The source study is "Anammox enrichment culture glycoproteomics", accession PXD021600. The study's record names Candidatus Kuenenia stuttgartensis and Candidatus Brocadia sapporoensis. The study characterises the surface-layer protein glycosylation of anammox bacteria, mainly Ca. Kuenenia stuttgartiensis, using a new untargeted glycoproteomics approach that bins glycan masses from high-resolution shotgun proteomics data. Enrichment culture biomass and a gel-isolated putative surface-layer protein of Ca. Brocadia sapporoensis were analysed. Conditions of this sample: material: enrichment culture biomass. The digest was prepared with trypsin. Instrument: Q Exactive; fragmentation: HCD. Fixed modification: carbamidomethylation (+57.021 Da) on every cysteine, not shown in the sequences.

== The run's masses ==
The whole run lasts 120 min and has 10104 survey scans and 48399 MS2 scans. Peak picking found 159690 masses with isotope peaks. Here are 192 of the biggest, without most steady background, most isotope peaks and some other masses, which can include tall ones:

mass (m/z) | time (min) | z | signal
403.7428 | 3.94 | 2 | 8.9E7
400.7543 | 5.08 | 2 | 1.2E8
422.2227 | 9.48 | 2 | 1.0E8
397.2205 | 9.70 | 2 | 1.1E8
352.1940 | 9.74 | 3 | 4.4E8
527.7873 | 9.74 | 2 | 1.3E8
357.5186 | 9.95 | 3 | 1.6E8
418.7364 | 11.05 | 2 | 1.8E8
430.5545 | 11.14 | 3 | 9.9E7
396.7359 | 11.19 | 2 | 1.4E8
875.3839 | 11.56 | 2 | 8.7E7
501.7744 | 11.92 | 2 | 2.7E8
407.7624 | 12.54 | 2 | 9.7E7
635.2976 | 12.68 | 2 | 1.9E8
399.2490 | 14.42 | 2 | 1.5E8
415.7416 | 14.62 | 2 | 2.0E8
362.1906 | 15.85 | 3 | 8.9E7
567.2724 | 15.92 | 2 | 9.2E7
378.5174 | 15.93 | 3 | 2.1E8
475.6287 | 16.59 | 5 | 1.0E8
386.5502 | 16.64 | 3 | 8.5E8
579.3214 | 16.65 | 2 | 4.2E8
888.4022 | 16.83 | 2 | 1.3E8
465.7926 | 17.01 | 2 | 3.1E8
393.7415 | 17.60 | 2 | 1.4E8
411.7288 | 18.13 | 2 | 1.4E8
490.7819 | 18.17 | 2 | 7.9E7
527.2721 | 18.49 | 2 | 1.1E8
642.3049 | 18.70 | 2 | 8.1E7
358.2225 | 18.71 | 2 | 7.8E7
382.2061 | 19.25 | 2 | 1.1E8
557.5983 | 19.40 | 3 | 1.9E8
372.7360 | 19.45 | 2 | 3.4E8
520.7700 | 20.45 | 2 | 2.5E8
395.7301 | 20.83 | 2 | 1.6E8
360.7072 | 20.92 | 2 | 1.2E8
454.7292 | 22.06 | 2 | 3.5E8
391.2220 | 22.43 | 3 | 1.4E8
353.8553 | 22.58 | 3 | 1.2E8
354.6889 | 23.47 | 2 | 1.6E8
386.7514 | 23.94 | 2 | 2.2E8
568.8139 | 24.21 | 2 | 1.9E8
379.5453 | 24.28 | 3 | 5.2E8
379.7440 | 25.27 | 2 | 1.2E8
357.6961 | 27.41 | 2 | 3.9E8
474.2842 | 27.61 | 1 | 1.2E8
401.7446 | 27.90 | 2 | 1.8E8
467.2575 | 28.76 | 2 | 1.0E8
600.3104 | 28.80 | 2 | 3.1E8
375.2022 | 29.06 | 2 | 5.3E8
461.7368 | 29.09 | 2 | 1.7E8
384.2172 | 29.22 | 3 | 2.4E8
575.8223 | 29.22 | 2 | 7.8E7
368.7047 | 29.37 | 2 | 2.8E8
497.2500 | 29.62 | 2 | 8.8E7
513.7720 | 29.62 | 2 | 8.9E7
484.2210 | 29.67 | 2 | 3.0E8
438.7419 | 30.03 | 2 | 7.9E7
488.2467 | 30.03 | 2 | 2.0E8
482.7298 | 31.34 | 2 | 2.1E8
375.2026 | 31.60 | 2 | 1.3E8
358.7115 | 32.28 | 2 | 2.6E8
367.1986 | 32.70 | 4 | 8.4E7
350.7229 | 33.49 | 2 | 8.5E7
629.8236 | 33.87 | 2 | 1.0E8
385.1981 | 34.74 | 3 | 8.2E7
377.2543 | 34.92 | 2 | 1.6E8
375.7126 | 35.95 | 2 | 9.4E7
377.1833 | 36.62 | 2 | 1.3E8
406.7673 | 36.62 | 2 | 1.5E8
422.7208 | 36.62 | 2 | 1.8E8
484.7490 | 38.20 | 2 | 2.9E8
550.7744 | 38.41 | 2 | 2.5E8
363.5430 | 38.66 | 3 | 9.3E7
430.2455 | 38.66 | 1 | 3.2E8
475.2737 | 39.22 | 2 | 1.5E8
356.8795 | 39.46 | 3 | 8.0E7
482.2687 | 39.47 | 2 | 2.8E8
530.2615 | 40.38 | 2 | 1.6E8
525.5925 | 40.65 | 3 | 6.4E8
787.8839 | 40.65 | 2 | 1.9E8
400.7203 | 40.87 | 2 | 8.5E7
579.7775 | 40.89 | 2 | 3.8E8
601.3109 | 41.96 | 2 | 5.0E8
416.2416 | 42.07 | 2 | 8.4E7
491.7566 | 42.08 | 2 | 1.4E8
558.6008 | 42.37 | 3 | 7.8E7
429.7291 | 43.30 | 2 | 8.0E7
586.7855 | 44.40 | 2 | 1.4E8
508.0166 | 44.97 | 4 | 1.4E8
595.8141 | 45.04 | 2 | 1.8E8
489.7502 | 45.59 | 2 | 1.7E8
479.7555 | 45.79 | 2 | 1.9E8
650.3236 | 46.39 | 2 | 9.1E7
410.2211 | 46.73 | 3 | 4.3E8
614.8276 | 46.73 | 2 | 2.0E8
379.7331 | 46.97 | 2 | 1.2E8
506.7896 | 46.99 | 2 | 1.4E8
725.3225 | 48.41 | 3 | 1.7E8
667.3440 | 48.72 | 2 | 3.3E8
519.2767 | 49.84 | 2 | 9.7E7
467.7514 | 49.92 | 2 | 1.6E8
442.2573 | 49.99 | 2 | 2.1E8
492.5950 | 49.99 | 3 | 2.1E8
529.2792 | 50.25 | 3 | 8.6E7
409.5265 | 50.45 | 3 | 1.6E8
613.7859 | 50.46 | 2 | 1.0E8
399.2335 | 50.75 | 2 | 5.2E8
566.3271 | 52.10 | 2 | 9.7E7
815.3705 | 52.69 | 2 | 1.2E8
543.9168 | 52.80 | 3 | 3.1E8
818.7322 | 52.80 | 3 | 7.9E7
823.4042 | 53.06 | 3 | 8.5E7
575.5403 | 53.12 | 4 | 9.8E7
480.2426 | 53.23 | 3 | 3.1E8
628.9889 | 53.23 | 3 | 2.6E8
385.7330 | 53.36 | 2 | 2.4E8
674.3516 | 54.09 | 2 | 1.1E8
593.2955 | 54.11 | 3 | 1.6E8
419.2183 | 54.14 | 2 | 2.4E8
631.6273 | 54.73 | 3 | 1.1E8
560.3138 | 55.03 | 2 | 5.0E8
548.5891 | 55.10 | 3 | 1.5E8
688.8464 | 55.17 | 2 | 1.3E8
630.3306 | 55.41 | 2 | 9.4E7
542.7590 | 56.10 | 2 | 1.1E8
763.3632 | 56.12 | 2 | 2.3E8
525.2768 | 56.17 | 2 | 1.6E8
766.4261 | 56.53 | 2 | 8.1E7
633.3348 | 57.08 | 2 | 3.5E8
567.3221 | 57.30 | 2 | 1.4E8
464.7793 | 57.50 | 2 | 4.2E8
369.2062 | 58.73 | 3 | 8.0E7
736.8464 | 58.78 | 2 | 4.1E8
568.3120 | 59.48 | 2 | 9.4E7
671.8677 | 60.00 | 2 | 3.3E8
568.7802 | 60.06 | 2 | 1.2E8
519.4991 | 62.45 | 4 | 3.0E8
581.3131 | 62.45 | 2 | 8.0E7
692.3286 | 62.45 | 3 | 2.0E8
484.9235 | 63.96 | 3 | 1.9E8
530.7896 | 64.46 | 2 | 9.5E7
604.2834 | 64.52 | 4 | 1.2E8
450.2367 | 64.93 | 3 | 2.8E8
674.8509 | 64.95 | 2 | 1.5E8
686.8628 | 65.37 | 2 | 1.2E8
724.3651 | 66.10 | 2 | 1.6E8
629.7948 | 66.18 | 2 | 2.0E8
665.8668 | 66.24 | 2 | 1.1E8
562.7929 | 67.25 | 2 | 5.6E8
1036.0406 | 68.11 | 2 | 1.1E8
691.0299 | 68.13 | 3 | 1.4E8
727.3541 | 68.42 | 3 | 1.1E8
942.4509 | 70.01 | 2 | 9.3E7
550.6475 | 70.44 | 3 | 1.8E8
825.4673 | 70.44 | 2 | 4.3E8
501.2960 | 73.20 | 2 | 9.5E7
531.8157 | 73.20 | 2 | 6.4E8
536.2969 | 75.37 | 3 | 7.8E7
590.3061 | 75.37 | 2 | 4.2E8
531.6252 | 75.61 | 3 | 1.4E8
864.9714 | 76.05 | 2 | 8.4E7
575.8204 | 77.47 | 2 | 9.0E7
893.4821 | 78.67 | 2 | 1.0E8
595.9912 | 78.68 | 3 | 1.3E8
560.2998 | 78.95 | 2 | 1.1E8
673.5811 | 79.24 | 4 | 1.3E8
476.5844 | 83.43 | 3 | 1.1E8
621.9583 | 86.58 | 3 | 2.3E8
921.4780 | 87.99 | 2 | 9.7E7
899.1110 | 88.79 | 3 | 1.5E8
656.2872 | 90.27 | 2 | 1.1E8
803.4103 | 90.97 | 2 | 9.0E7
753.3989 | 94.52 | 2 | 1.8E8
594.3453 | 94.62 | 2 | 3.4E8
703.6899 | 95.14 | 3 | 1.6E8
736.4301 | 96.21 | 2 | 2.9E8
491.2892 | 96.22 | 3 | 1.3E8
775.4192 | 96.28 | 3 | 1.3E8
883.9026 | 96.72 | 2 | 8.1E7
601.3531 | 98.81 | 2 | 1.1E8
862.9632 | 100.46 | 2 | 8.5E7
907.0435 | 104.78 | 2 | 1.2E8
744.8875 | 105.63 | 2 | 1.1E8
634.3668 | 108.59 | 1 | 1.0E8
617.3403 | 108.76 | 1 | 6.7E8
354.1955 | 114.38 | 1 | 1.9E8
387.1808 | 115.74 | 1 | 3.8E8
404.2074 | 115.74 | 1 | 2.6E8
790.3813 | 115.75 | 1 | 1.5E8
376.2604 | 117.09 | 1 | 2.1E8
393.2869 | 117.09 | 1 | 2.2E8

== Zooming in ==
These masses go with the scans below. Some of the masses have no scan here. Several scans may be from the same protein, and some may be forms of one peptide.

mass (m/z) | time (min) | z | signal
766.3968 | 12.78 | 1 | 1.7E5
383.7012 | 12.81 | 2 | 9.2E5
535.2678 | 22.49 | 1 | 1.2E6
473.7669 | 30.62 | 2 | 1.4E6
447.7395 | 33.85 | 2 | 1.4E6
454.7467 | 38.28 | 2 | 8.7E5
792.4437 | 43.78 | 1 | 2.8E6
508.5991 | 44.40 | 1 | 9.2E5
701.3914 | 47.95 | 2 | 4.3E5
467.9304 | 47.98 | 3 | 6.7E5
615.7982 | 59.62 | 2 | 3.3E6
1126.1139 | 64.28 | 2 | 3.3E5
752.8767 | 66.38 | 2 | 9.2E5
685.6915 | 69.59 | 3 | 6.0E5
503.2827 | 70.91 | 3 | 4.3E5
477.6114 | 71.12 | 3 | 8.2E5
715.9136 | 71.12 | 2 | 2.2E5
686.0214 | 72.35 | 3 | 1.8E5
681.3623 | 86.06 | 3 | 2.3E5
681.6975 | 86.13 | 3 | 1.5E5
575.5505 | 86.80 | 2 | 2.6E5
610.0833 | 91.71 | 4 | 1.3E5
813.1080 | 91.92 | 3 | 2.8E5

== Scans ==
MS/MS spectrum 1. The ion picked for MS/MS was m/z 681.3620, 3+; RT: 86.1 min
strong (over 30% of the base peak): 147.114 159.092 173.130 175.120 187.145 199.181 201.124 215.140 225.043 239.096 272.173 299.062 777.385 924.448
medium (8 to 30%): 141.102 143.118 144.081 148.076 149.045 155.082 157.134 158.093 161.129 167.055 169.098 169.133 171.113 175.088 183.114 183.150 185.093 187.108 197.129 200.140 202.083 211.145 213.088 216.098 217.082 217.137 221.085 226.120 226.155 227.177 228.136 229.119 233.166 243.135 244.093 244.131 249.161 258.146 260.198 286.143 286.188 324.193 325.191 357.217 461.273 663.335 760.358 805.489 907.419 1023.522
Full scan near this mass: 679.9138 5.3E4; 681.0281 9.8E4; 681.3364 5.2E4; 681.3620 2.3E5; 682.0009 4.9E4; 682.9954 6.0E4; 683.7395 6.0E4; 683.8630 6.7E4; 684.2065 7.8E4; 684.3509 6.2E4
Assignment: TIDKIVYNAVFNSDSNLK via the M+1 peak
Posterior probability: 0.90
Not ruled out: none found
Source protein: Putative fructose-biphosphate aldolase (fba, Q1PYR9, Kuenenia stuttgartiensis)
Fragment assignments:
ion	m/z
y(1) +K	147.11
y(2) +L	260.20
y(4) +SN	461.27
y(6) +SD	663.34
y(7) +N	777.39
y(8) +F	924.45
y(9) +V	1023.52
b(2) +TI	215.14
y(3)-NH3	357.22
y(7)-NH3	760.36
y(8)-NH3	907.42
b(2)-H2O	197.13
a(2)	187.15

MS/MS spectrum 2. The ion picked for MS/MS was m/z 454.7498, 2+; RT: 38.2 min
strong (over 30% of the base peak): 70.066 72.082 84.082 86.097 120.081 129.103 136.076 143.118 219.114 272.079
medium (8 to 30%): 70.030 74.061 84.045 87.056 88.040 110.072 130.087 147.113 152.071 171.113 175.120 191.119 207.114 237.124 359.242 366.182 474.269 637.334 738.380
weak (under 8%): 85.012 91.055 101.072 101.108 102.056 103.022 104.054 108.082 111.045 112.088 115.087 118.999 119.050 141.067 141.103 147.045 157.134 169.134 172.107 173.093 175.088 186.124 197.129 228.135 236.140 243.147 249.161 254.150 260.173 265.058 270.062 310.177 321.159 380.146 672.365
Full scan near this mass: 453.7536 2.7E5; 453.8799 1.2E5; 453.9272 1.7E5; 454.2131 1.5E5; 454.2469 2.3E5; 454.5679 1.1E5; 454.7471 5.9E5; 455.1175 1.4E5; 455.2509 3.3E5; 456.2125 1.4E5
Assignment: GLTYDVAR(+14.02)
Posterior probability: 0.70
Not ruled out: none found
Source protein: Putative fructose-biphosphate aldolase (fba, Q1PYR9, Kuenenia stuttgartiensis), if the peptide is right
Fragment assignments:
ion	m/z
y(2) +AR(+14.02)	260.17
y(3) +V	359.24
y(4) +D	474.27
y(5) +Y	637.33
y(6) +T	738.38
b(2) +GL	171.11
y(1)-NH3	172.11
y(2)-NH3	243.15
b(3)-H2O	254.15
a(2)	143.12
int TYD	380.15
imm(V)	72.08
imm(T)	74.06
imm(L/I)	86.10
imm(D)	88.04
imm(Y)	136.08

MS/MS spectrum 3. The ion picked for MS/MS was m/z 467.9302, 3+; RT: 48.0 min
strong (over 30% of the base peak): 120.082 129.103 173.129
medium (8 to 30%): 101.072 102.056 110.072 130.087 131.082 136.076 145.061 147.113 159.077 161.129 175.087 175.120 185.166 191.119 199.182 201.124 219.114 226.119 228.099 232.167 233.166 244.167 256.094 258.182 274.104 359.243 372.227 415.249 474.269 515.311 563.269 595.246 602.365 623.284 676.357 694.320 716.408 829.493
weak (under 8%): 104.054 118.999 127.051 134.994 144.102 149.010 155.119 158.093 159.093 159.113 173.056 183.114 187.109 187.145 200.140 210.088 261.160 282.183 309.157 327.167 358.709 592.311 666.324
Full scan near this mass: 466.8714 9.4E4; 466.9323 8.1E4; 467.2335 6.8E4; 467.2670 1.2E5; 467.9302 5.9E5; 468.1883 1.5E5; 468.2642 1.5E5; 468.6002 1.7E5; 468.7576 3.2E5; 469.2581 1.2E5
Assignment: DGTVSIINKDALR
Posterior probability: 0.99
Not ruled out: none found
Source protein: Putative fructose-biphosphate aldolase (fba, Q1PYR9, Kuenenia stuttgartiensis)
Fragment assignments:
ion	m/z
y(1) +R	175.12
y(3) +AL	359.24
y(4) +D	474.27
y(5) +K	602.37
y(6) +N	716.41
y(6)++	358.71
y(7) +I	829.49
y(7)++	415.25
y(9)++ +SI	515.31
b(2) +DG	173.06
b(3) +T	274.10
y(1)-NH3	158.09
b(3)-H2O	256.09
a(2)	145.06

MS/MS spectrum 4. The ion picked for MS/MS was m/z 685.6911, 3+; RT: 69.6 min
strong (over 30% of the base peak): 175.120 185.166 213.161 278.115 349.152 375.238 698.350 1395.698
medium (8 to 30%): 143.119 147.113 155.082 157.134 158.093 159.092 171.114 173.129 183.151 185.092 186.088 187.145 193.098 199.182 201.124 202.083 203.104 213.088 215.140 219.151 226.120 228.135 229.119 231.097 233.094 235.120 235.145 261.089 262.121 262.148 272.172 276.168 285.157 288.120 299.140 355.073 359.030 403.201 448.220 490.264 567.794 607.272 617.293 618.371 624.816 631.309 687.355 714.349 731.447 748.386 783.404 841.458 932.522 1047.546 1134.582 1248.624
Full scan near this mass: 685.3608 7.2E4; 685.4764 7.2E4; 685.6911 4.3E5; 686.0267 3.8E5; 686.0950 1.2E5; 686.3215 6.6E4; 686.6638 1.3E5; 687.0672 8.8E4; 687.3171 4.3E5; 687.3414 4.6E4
Assignment: IVYNAVFNSDSNLKDISR
Posterior probability: 0.99
Not ruled out: none found
Source protein: Putative fructose-biphosphate aldolase (fba, Q1PYR9, Kuenenia stuttgartiensis)
Fragment assignments:
ion	m/z
y(1) +R	175.12
y(3) +IS	375.24
y(6) +LKD	731.45
y(8) +SN	932.52
y(9) +D	1047.55
y(10) +S	1134.58
y(10)++	567.79
y(11) +N	1248.62
y(11)++	624.82
y(12) +F	1395.70
y(12)++	698.35
b(2) +IV	213.16
b(4) +YN	490.26
b(14)++	783.40
y(1)-NH3	158.09
a(2)	185.17
int NAV	285.16
int YNA	349.15
int VYNA	448.22

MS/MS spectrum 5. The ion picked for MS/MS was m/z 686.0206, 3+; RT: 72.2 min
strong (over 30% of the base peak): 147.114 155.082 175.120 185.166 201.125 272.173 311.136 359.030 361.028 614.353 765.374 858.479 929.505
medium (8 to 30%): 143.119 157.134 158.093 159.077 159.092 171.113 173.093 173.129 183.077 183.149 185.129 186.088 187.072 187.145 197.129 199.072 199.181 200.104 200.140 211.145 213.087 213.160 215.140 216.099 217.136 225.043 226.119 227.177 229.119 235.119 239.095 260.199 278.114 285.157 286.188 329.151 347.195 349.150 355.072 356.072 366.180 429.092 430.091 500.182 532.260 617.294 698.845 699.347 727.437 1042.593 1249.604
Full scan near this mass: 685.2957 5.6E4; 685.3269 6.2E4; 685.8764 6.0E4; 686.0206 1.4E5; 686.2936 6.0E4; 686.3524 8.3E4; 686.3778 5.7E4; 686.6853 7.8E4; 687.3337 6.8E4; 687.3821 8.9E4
Assignment: IVYNAVFN(+0.98)SDSNLKDISR
Posterior probability: 0.20
Not ruled out: IVYNAVFNSDSN(+0.98)LKDISR - 0.15
The peaks do not settle the modification site.
Source protein: Putative fructose-biphosphate aldolase (fba, Q1PYR9, Kuenenia stuttgartiensis), if the peptide is right
Fragment assignments, assuming the first:
ion	m/z
y(1) +R	175.12
y(11)	1249.60
y(12)++ +F	698.85
b(2) +IV	213.16
y(1)-NH3	158.09
a(2)	185.17
y(12)++ 13C	699.35

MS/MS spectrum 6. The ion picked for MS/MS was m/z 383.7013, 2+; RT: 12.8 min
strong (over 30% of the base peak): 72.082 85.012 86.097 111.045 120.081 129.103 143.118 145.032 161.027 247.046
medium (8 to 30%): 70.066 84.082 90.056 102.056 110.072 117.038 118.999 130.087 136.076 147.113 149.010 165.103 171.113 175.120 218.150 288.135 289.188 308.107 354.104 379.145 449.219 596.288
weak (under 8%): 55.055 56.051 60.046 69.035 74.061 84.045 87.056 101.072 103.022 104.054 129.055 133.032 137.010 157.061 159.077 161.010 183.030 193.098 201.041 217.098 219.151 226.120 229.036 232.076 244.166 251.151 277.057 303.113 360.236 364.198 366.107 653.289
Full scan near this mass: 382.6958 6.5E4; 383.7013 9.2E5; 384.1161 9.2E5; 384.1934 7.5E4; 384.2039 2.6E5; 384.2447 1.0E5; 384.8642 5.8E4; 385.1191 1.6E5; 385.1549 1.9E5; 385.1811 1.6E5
Assignment: AVFCAAK
Posterior probability: 0.98
Not ruled out: none found
Source protein: Putative fructose-biphosphate aldolase (fba, Q1PYR9, Kuenenia stuttgartiensis)
Fragment assignments:
ion	m/z
y(1) +K	147.11
y(2) +A	218.15
y(3) +A	289.19
y(4) +C	449.22
y(5) +F	596.29
b(2) +AV	171.11
y(1)-H2O	129.10
y(1)-NH3	130.09
a(2)	143.12
int CAA	303.11
int FCA	379.15
imm(V)	72.08
imm(K-NH3)	84.08
imm(F)	120.08

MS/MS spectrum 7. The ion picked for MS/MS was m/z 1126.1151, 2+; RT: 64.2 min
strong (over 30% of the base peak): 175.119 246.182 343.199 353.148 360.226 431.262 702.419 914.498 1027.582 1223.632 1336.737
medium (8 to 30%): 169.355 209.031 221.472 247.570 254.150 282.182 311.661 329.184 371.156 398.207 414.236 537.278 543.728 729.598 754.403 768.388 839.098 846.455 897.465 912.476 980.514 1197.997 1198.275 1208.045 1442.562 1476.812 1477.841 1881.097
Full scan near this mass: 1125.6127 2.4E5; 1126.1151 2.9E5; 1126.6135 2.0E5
Assignment: ISVQTGTSHGGVVLPDGTIANVK via the M+1 peak
Posterior probability: 0.90
Not ruled out: none found
Source protein: Putative fructose-biphosphate aldolase (fba, Q1PYR9, Kuenenia stuttgartiensis)
Fragment assignments:
ion	m/z
y(2) +VK	246.18
y(3) +N	360.23
y(4) +A	431.26
y(7) +GTI	702.42
y(9) +PD	914.50
y(10) +L	1027.58
y(15)	1476.81
b(13)	1223.63
b(14) +L	1336.74
y(3)-NH3	343.20
y(4)-NH3	414.24
y(9)-NH3	897.47
b(3)-H2O	282.18
int VQT	329.18
int PDGT	371.16

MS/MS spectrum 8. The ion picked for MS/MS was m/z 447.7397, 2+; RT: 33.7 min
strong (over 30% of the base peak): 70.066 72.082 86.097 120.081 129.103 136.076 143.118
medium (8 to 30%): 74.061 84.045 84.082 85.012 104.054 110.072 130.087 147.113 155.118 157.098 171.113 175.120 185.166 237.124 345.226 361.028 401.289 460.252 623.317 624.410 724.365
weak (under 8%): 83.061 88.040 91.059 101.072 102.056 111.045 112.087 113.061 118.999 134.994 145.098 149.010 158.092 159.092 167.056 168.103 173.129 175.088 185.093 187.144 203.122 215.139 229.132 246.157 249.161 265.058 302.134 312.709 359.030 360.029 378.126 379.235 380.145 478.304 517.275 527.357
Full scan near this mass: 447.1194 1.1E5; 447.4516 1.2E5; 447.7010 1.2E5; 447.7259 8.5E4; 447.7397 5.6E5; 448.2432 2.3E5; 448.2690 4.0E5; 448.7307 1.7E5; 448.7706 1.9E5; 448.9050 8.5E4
Assignment: GLTYDVAR
Posterior probability: 0.99
Not ruled out: none found
Source protein: Putative fructose-biphosphate aldolase (fba, Q1PYR9, Kuenenia stuttgartiensis)
Fragment assignments:
ion	m/z
y(1) +R	175.12
y(2) +A	246.16
y(3) +V	345.23
y(4) +D	460.25
y(5) +Y	623.32
y(6) +T	724.37
b(2) +GL	171.11
y(1)-NH3	158.09
y(2)-NH3	229.13
a(2)	143.12
int TYD	380.15
imm(V)	72.08
imm(T)	74.06
imm(L/I)	86.10
imm(D)	88.04
imm(R-NH3)	112.09
imm(Y)	136.08

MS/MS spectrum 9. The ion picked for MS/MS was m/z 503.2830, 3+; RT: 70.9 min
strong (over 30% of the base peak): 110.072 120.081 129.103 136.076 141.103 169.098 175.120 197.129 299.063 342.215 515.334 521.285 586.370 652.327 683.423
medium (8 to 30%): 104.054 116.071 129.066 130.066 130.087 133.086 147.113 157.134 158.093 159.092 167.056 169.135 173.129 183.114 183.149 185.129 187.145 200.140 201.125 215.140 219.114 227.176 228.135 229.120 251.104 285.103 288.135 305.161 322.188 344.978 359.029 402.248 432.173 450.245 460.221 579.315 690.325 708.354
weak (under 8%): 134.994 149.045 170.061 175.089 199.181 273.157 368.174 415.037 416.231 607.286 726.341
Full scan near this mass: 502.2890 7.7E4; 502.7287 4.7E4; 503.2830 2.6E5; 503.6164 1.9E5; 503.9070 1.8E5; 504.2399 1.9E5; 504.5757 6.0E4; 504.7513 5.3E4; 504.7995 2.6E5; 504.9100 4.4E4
Assignment: EYKGFTVPAINIR
Posterior probability: 0.99
Not ruled out: none found
Source protein: Putative fructose-biphosphate aldolase (fba, Q1PYR9, Kuenenia stuttgartiensis)
Fragment assignments:
ion	m/z
y(1) +R	175.12
y(3) +NI	402.25
y(4) +I	515.33
y(5) +A	586.37
y(6) +P	683.42
y(6)++	342.22
y(1)-NH3	158.09
b(4)-H2O	460.22
b(5)-H2O	607.29
imm(F)	120.08
imm(Y)	136.08
Apparently also in the isolation window: M(+15.99)HFPDTLMAQFR [z=3] - b(2) 285.10, y(2) 322.19, b(3) 432.17, y(3) 450.25, y(4) 521.29, y(5) 652.33

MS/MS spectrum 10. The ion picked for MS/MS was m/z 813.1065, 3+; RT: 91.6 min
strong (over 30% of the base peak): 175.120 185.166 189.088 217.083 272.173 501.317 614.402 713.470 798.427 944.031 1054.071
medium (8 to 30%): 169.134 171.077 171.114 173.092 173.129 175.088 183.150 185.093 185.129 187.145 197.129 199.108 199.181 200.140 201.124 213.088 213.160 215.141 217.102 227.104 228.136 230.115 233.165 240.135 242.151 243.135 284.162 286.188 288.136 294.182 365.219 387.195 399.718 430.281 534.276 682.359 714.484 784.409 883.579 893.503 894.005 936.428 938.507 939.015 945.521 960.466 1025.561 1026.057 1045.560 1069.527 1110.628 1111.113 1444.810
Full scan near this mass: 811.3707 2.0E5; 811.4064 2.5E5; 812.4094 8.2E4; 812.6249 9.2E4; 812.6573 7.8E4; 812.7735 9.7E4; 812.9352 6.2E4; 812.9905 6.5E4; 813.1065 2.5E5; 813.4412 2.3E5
Assignment: SEIGYTGQRPAEYTAVVLAAAIR via the M+1 peak
Posterior probability: 0.99
Not ruled out: none found
Source protein: Putative fructose-biphosphate aldolase (fba, Q1PYR9, Kuenenia stuttgartiensis)
Fragment assignments:
ion	m/z
y(1) +R	175.12
y(4) +AAI	430.28
y(5) +A	501.32
y(6) +L	614.40
y(7) +V	713.47
y(9) +AV	883.58
y(14)	1444.81
y(17)++ +GQR	893.50
y(18)++ +T	944.03
y(19)++ +Y	1025.56
y(20)++ +G	1054.07
y(21)++ +I	1110.63
b(2) +SE	217.08
y(20)-NH3++	1045.56
a(2)	189.09
int IG	171.11
int TA	173.09
int LA	185.13
int VL-CO	185.17
int VL	213.16
int EI-CO	215.14
int EI	243.14
y(17)++ 13C	894.01
y(19)++ 13C	1026.06

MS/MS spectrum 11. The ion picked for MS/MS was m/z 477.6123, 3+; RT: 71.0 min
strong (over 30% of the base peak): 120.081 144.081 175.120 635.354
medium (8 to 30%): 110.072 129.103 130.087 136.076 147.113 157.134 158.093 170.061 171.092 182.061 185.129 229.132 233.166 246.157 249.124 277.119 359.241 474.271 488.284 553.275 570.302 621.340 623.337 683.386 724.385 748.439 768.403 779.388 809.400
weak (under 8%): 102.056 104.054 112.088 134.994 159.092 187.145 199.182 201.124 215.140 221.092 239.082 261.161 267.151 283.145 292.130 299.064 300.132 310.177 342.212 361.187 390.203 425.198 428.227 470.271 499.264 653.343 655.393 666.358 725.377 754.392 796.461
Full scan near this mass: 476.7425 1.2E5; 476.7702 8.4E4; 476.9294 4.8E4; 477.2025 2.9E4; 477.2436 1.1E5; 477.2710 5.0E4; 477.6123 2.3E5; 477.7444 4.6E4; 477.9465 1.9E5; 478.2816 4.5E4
Assignment: KNNAAAIIFEIAR
Posterior probability: 0.99
Not ruled out: none found
Source protein: Putative fructose-biphosphate aldolase (fba, Q1PYR9, Kuenenia stuttgartiensis)
Fragment assignments:
ion	m/z
y(1) +R	175.12
y(2) +A	246.16
y(3) +I	359.24
y(4) +E	488.28
y(5) +F	635.35
y(6) +I	748.44
b(4)	428.23
b(5) +A	499.26
b(6) +A	570.30
b(7) +I	683.39
y(1)-NH3	158.09
y(2)-NH3	229.13
y(3)-NH3	342.21
y(4)-H2O	470.27
b(6)-NH3	553.28
b(7)-NH3	666.36
a(7)	655.39
int IF-CO	233.17
int FE-CO	249.12
int IF	261.16
int FE	277.12
int NNA	300.13
int IFE	390.20
imm(E)	102.06
imm(R-NH3)	112.09
imm(F)	120.08
Apparently also in the isolation window: AIFFLGER [z=2] - b(2) 185.13, y(3) 361.19, y(4) 474.27, y(5) 621.34, y(6) 768.40

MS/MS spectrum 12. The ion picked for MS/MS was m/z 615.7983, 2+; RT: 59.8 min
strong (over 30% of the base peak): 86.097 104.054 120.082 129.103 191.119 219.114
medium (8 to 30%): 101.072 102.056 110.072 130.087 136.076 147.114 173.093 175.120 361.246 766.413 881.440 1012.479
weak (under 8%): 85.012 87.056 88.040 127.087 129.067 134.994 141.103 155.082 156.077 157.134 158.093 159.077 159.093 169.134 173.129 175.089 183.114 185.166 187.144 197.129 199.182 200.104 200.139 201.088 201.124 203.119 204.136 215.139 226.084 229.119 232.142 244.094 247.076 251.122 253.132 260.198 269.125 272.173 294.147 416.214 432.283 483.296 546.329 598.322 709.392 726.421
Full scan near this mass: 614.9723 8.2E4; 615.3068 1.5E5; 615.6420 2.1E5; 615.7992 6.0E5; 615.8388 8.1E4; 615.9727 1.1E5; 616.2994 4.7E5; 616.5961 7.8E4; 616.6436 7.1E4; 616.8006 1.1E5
Assignment: AFMDGYNATLK
Posterior probability: 0.99
Not ruled out: none found
Source protein: Putative fructose-biphosphate aldolase (fba, Q1PYR9, Kuenenia stuttgartiensis)
Fragment assignments:
ion	m/z
y(1) +K	147.11
y(2) +L	260.20
y(3) +T	361.25
y(4) +A	432.28
y(5) +N	546.33
y(6) +Y	709.39
y(7) +G	766.41
y(8) +D	881.44
y(9) +M	1012.48
b(2) +AF	219.11
y(1)-H2O	129.10
y(1)-NH3	130.09
a(2)	191.12
int AT-H2O	155.08
int AT	173.09
int TL-CO	187.14
int TL-H2O	197.13
int TL	215.14
int MD	247.08
imm(L/I)	86.10
imm(N)	87.06
imm(D)	88.04
imm(M)	104.05
imm(F)	120.08
imm(Y)	136.08

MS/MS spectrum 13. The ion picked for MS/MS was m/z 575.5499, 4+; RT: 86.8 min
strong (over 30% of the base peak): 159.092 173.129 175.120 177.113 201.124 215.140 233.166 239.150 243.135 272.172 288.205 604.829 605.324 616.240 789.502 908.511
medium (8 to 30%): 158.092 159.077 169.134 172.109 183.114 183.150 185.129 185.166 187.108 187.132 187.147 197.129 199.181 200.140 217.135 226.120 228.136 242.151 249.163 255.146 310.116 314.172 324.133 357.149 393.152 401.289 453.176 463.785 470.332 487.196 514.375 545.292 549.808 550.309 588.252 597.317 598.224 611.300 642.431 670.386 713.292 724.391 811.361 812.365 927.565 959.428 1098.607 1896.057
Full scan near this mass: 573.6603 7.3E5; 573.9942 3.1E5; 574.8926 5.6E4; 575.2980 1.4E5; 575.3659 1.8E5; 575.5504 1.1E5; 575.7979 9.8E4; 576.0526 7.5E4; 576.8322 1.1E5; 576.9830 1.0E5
Assignment: EGHEYPVFIQGDHFQIILR via the M+1 peak
Posterior probability: 0.99
Not ruled out: none found
Source protein: Putative fructose-biphosphate aldolase (fba, Q1PYR9, Kuenenia stuttgartiensis)
Fragment assignments:
ion	m/z
y(1) +R	175.12
y(2) +L	288.21
y(3) +I	401.29
y(4) +I	514.38
y(5) +Q	642.43
y(6) +F	789.50
y(7)++ +H	463.79
y(9) +GD	1098.61
y(9)++	549.81
y(11)++ +IQ	670.39
b(3) +EGH	324.13
b(4) +E	453.18
b(5) +Y	616.24
b(6) +P	713.29
b(6)++	357.15
b(7) +V	812.37
b(8) +F	959.43
y(1)-NH3	158.09
y(10)-H2O++	604.83
y(10)-NH3++	605.32
b(5)-H2O	598.22
a(2)	159.08
int PV-CO	169.13
int PV	197.13
int IQ	242.15
int GDH	310.12
int GHEY	487.20
y(9)++ 13C	550.31

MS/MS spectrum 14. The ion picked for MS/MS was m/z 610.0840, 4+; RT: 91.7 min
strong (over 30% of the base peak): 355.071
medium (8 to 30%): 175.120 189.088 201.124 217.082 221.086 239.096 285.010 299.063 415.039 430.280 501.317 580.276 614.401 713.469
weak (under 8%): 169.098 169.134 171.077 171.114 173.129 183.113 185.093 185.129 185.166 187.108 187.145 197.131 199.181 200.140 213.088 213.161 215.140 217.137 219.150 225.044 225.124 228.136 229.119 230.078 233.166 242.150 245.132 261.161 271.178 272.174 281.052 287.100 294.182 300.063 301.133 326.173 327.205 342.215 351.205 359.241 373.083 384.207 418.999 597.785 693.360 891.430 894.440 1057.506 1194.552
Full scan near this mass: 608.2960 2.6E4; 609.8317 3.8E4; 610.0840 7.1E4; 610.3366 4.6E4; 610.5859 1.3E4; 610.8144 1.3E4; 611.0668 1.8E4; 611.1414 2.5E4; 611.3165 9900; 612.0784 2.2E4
Assignment: SEIGYTGQRPAEYTAVVLAAAIR via the M+1 peak
Posterior probability: 0.90
Not ruled out: none found
Source protein: Putative fructose-biphosphate aldolase (fba, Q1PYR9, Kuenenia stuttgartiensis)
Fragment assignments:
ion	m/z
y(1) +R	175.12
y(3) +AI	359.24
y(4) +A	430.28
y(5) +A	501.32
y(6) +L	614.40
y(7) +V	713.47
b(2) +SE	217.08
y(2)-NH3	271.18
y(3)-NH3	342.22
a(2)	189.09

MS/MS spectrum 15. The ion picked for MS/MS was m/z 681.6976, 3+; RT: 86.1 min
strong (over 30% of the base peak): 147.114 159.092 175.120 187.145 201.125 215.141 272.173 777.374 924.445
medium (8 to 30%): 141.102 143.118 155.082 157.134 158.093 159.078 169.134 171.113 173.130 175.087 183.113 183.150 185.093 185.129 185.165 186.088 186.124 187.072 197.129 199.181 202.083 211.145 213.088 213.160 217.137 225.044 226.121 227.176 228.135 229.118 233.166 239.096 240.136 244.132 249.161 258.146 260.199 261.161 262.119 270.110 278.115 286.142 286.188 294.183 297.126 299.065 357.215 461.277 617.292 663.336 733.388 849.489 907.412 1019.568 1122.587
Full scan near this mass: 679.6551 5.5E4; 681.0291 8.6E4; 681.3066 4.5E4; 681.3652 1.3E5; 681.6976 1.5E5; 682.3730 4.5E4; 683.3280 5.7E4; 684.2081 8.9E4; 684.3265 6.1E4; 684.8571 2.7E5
Assignment: TIDKIVYNAVFNSDSNLK via the M+2 peak
Posterior probability: 0.90
Not ruled out: none found
Source protein: Putative fructose-biphosphate aldolase (fba, Q1PYR9, Kuenenia stuttgartiensis)
Fragment assignments:
ion	m/z
y(1) +K	147.11
y(2) +L	260.20
y(4) +SN	461.28
y(6) +SD	663.34
y(7) +N	777.37
y(8) +F	924.45
b(2) +TI	215.14
b(13)++	733.39
y(3)-NH3	357.22
y(8)-NH3	907.41
b(2)-H2O	197.13
a(2)	187.15

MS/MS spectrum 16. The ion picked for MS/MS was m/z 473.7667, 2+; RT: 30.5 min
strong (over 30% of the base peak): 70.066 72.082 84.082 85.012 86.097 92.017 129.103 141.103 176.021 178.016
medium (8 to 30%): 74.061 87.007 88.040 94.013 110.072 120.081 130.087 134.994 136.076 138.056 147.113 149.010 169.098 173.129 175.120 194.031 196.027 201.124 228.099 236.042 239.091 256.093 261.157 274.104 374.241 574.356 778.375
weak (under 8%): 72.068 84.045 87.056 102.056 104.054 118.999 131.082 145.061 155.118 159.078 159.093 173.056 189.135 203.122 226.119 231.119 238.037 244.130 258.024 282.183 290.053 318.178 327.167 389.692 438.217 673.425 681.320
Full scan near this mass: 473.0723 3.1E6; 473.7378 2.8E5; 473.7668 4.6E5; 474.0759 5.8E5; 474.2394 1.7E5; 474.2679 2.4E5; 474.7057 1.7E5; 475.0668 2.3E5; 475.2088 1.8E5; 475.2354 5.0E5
Relative to scan 3, the neutral mass is about 455.25 Da lighter. The peaks in common include scan 3's b(2) and b(3). Moved by the same mass: that scan's y(5) to 147.11 (y(1) here), y(6) to 261.16 (y(2) here), y(7) to 374.24 (y(3) here).
Assignment: DGTVSIINK
Posterior probability: 0.99
Not ruled out: none found
Source protein: Putative fructose-biphosphate aldolase (fba, Q1PYR9, Kuenenia stuttgartiensis)
Fragment assignments:
ion	m/z
y(1) +K	147.11
y(2) +N	261.16
y(3) +I	374.24
y(5) +SI	574.36
y(6) +V	673.43
b(2) +DG	173.06
b(3) +T	274.10
y(1)-H2O	129.10
y(1)-NH3	130.09
y(2)-NH3	244.13
b(3)-H2O	256.09
a(1)	88.04
a(2)	145.06
imm(V)	72.08
imm(T)	74.06
imm(K-NH3)	84.08
imm(L/I)	86.10
imm(N)	87.06

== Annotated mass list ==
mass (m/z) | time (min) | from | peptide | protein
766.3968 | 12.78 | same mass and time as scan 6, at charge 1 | AVFCAAK | fba
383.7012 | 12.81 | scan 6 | AVFCAAK | fba
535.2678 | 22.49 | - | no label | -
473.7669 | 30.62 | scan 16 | DGTVSIINK | fba
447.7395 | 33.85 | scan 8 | GLTYDVAR | fba
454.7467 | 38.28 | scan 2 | GLTYDVAR(+14.02) (uncertain) | fba, if the peptide is right
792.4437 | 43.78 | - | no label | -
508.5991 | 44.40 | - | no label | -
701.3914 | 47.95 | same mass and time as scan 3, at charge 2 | DGTVSIINKDALR | fba
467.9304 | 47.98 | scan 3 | DGTVSIINKDALR | fba
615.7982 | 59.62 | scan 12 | AFMDGYNATLK | fba
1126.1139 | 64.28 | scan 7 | ISVQTGTSHGGVVLPDGTIANVK via the M+1 peak | fba
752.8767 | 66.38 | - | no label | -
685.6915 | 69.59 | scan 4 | IVYNAVFNSDSNLKDISR | fba
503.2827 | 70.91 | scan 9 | EYKGFTVPAINIR | fba
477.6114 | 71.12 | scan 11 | KNNAAAIIFEIAR | fba
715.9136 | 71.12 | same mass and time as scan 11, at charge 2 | KNNAAAIIFEIAR | fba
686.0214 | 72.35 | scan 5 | IVYNAVFN(+0.98)SDSNLKDISR (only a guess) | fba, if the peptide is right
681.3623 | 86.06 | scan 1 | TIDKIVYNAVFNSDSNLK via the M+1 peak | fba
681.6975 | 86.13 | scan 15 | TIDKIVYNAVFNSDSNLK via the M+2 peak | fba
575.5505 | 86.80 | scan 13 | EGHEYPVFIQGDHFQIILR via the M+1 peak | fba
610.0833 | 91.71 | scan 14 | SEIGYTGQRPAEYTAVVLAAAIR via the M+1 peak | fba
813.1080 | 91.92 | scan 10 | SEIGYTGQRPAEYTAVVLAAAIR via the M+1 peak | fba

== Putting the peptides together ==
- Scans 1, 3, 4, 6, 7, 8, 9, 10, 11, 12, 13, 14, 15 and 16: 12 peptides of Putative fructose-biphosphate aldolase (fba, Q1PYR9, Kuenenia stuttgartiensis). These scans cover residues 22-34, 37-58, 86-168, 260-270 and 282-304 of its 462 residues. Scans 2 and 5 may belong here too.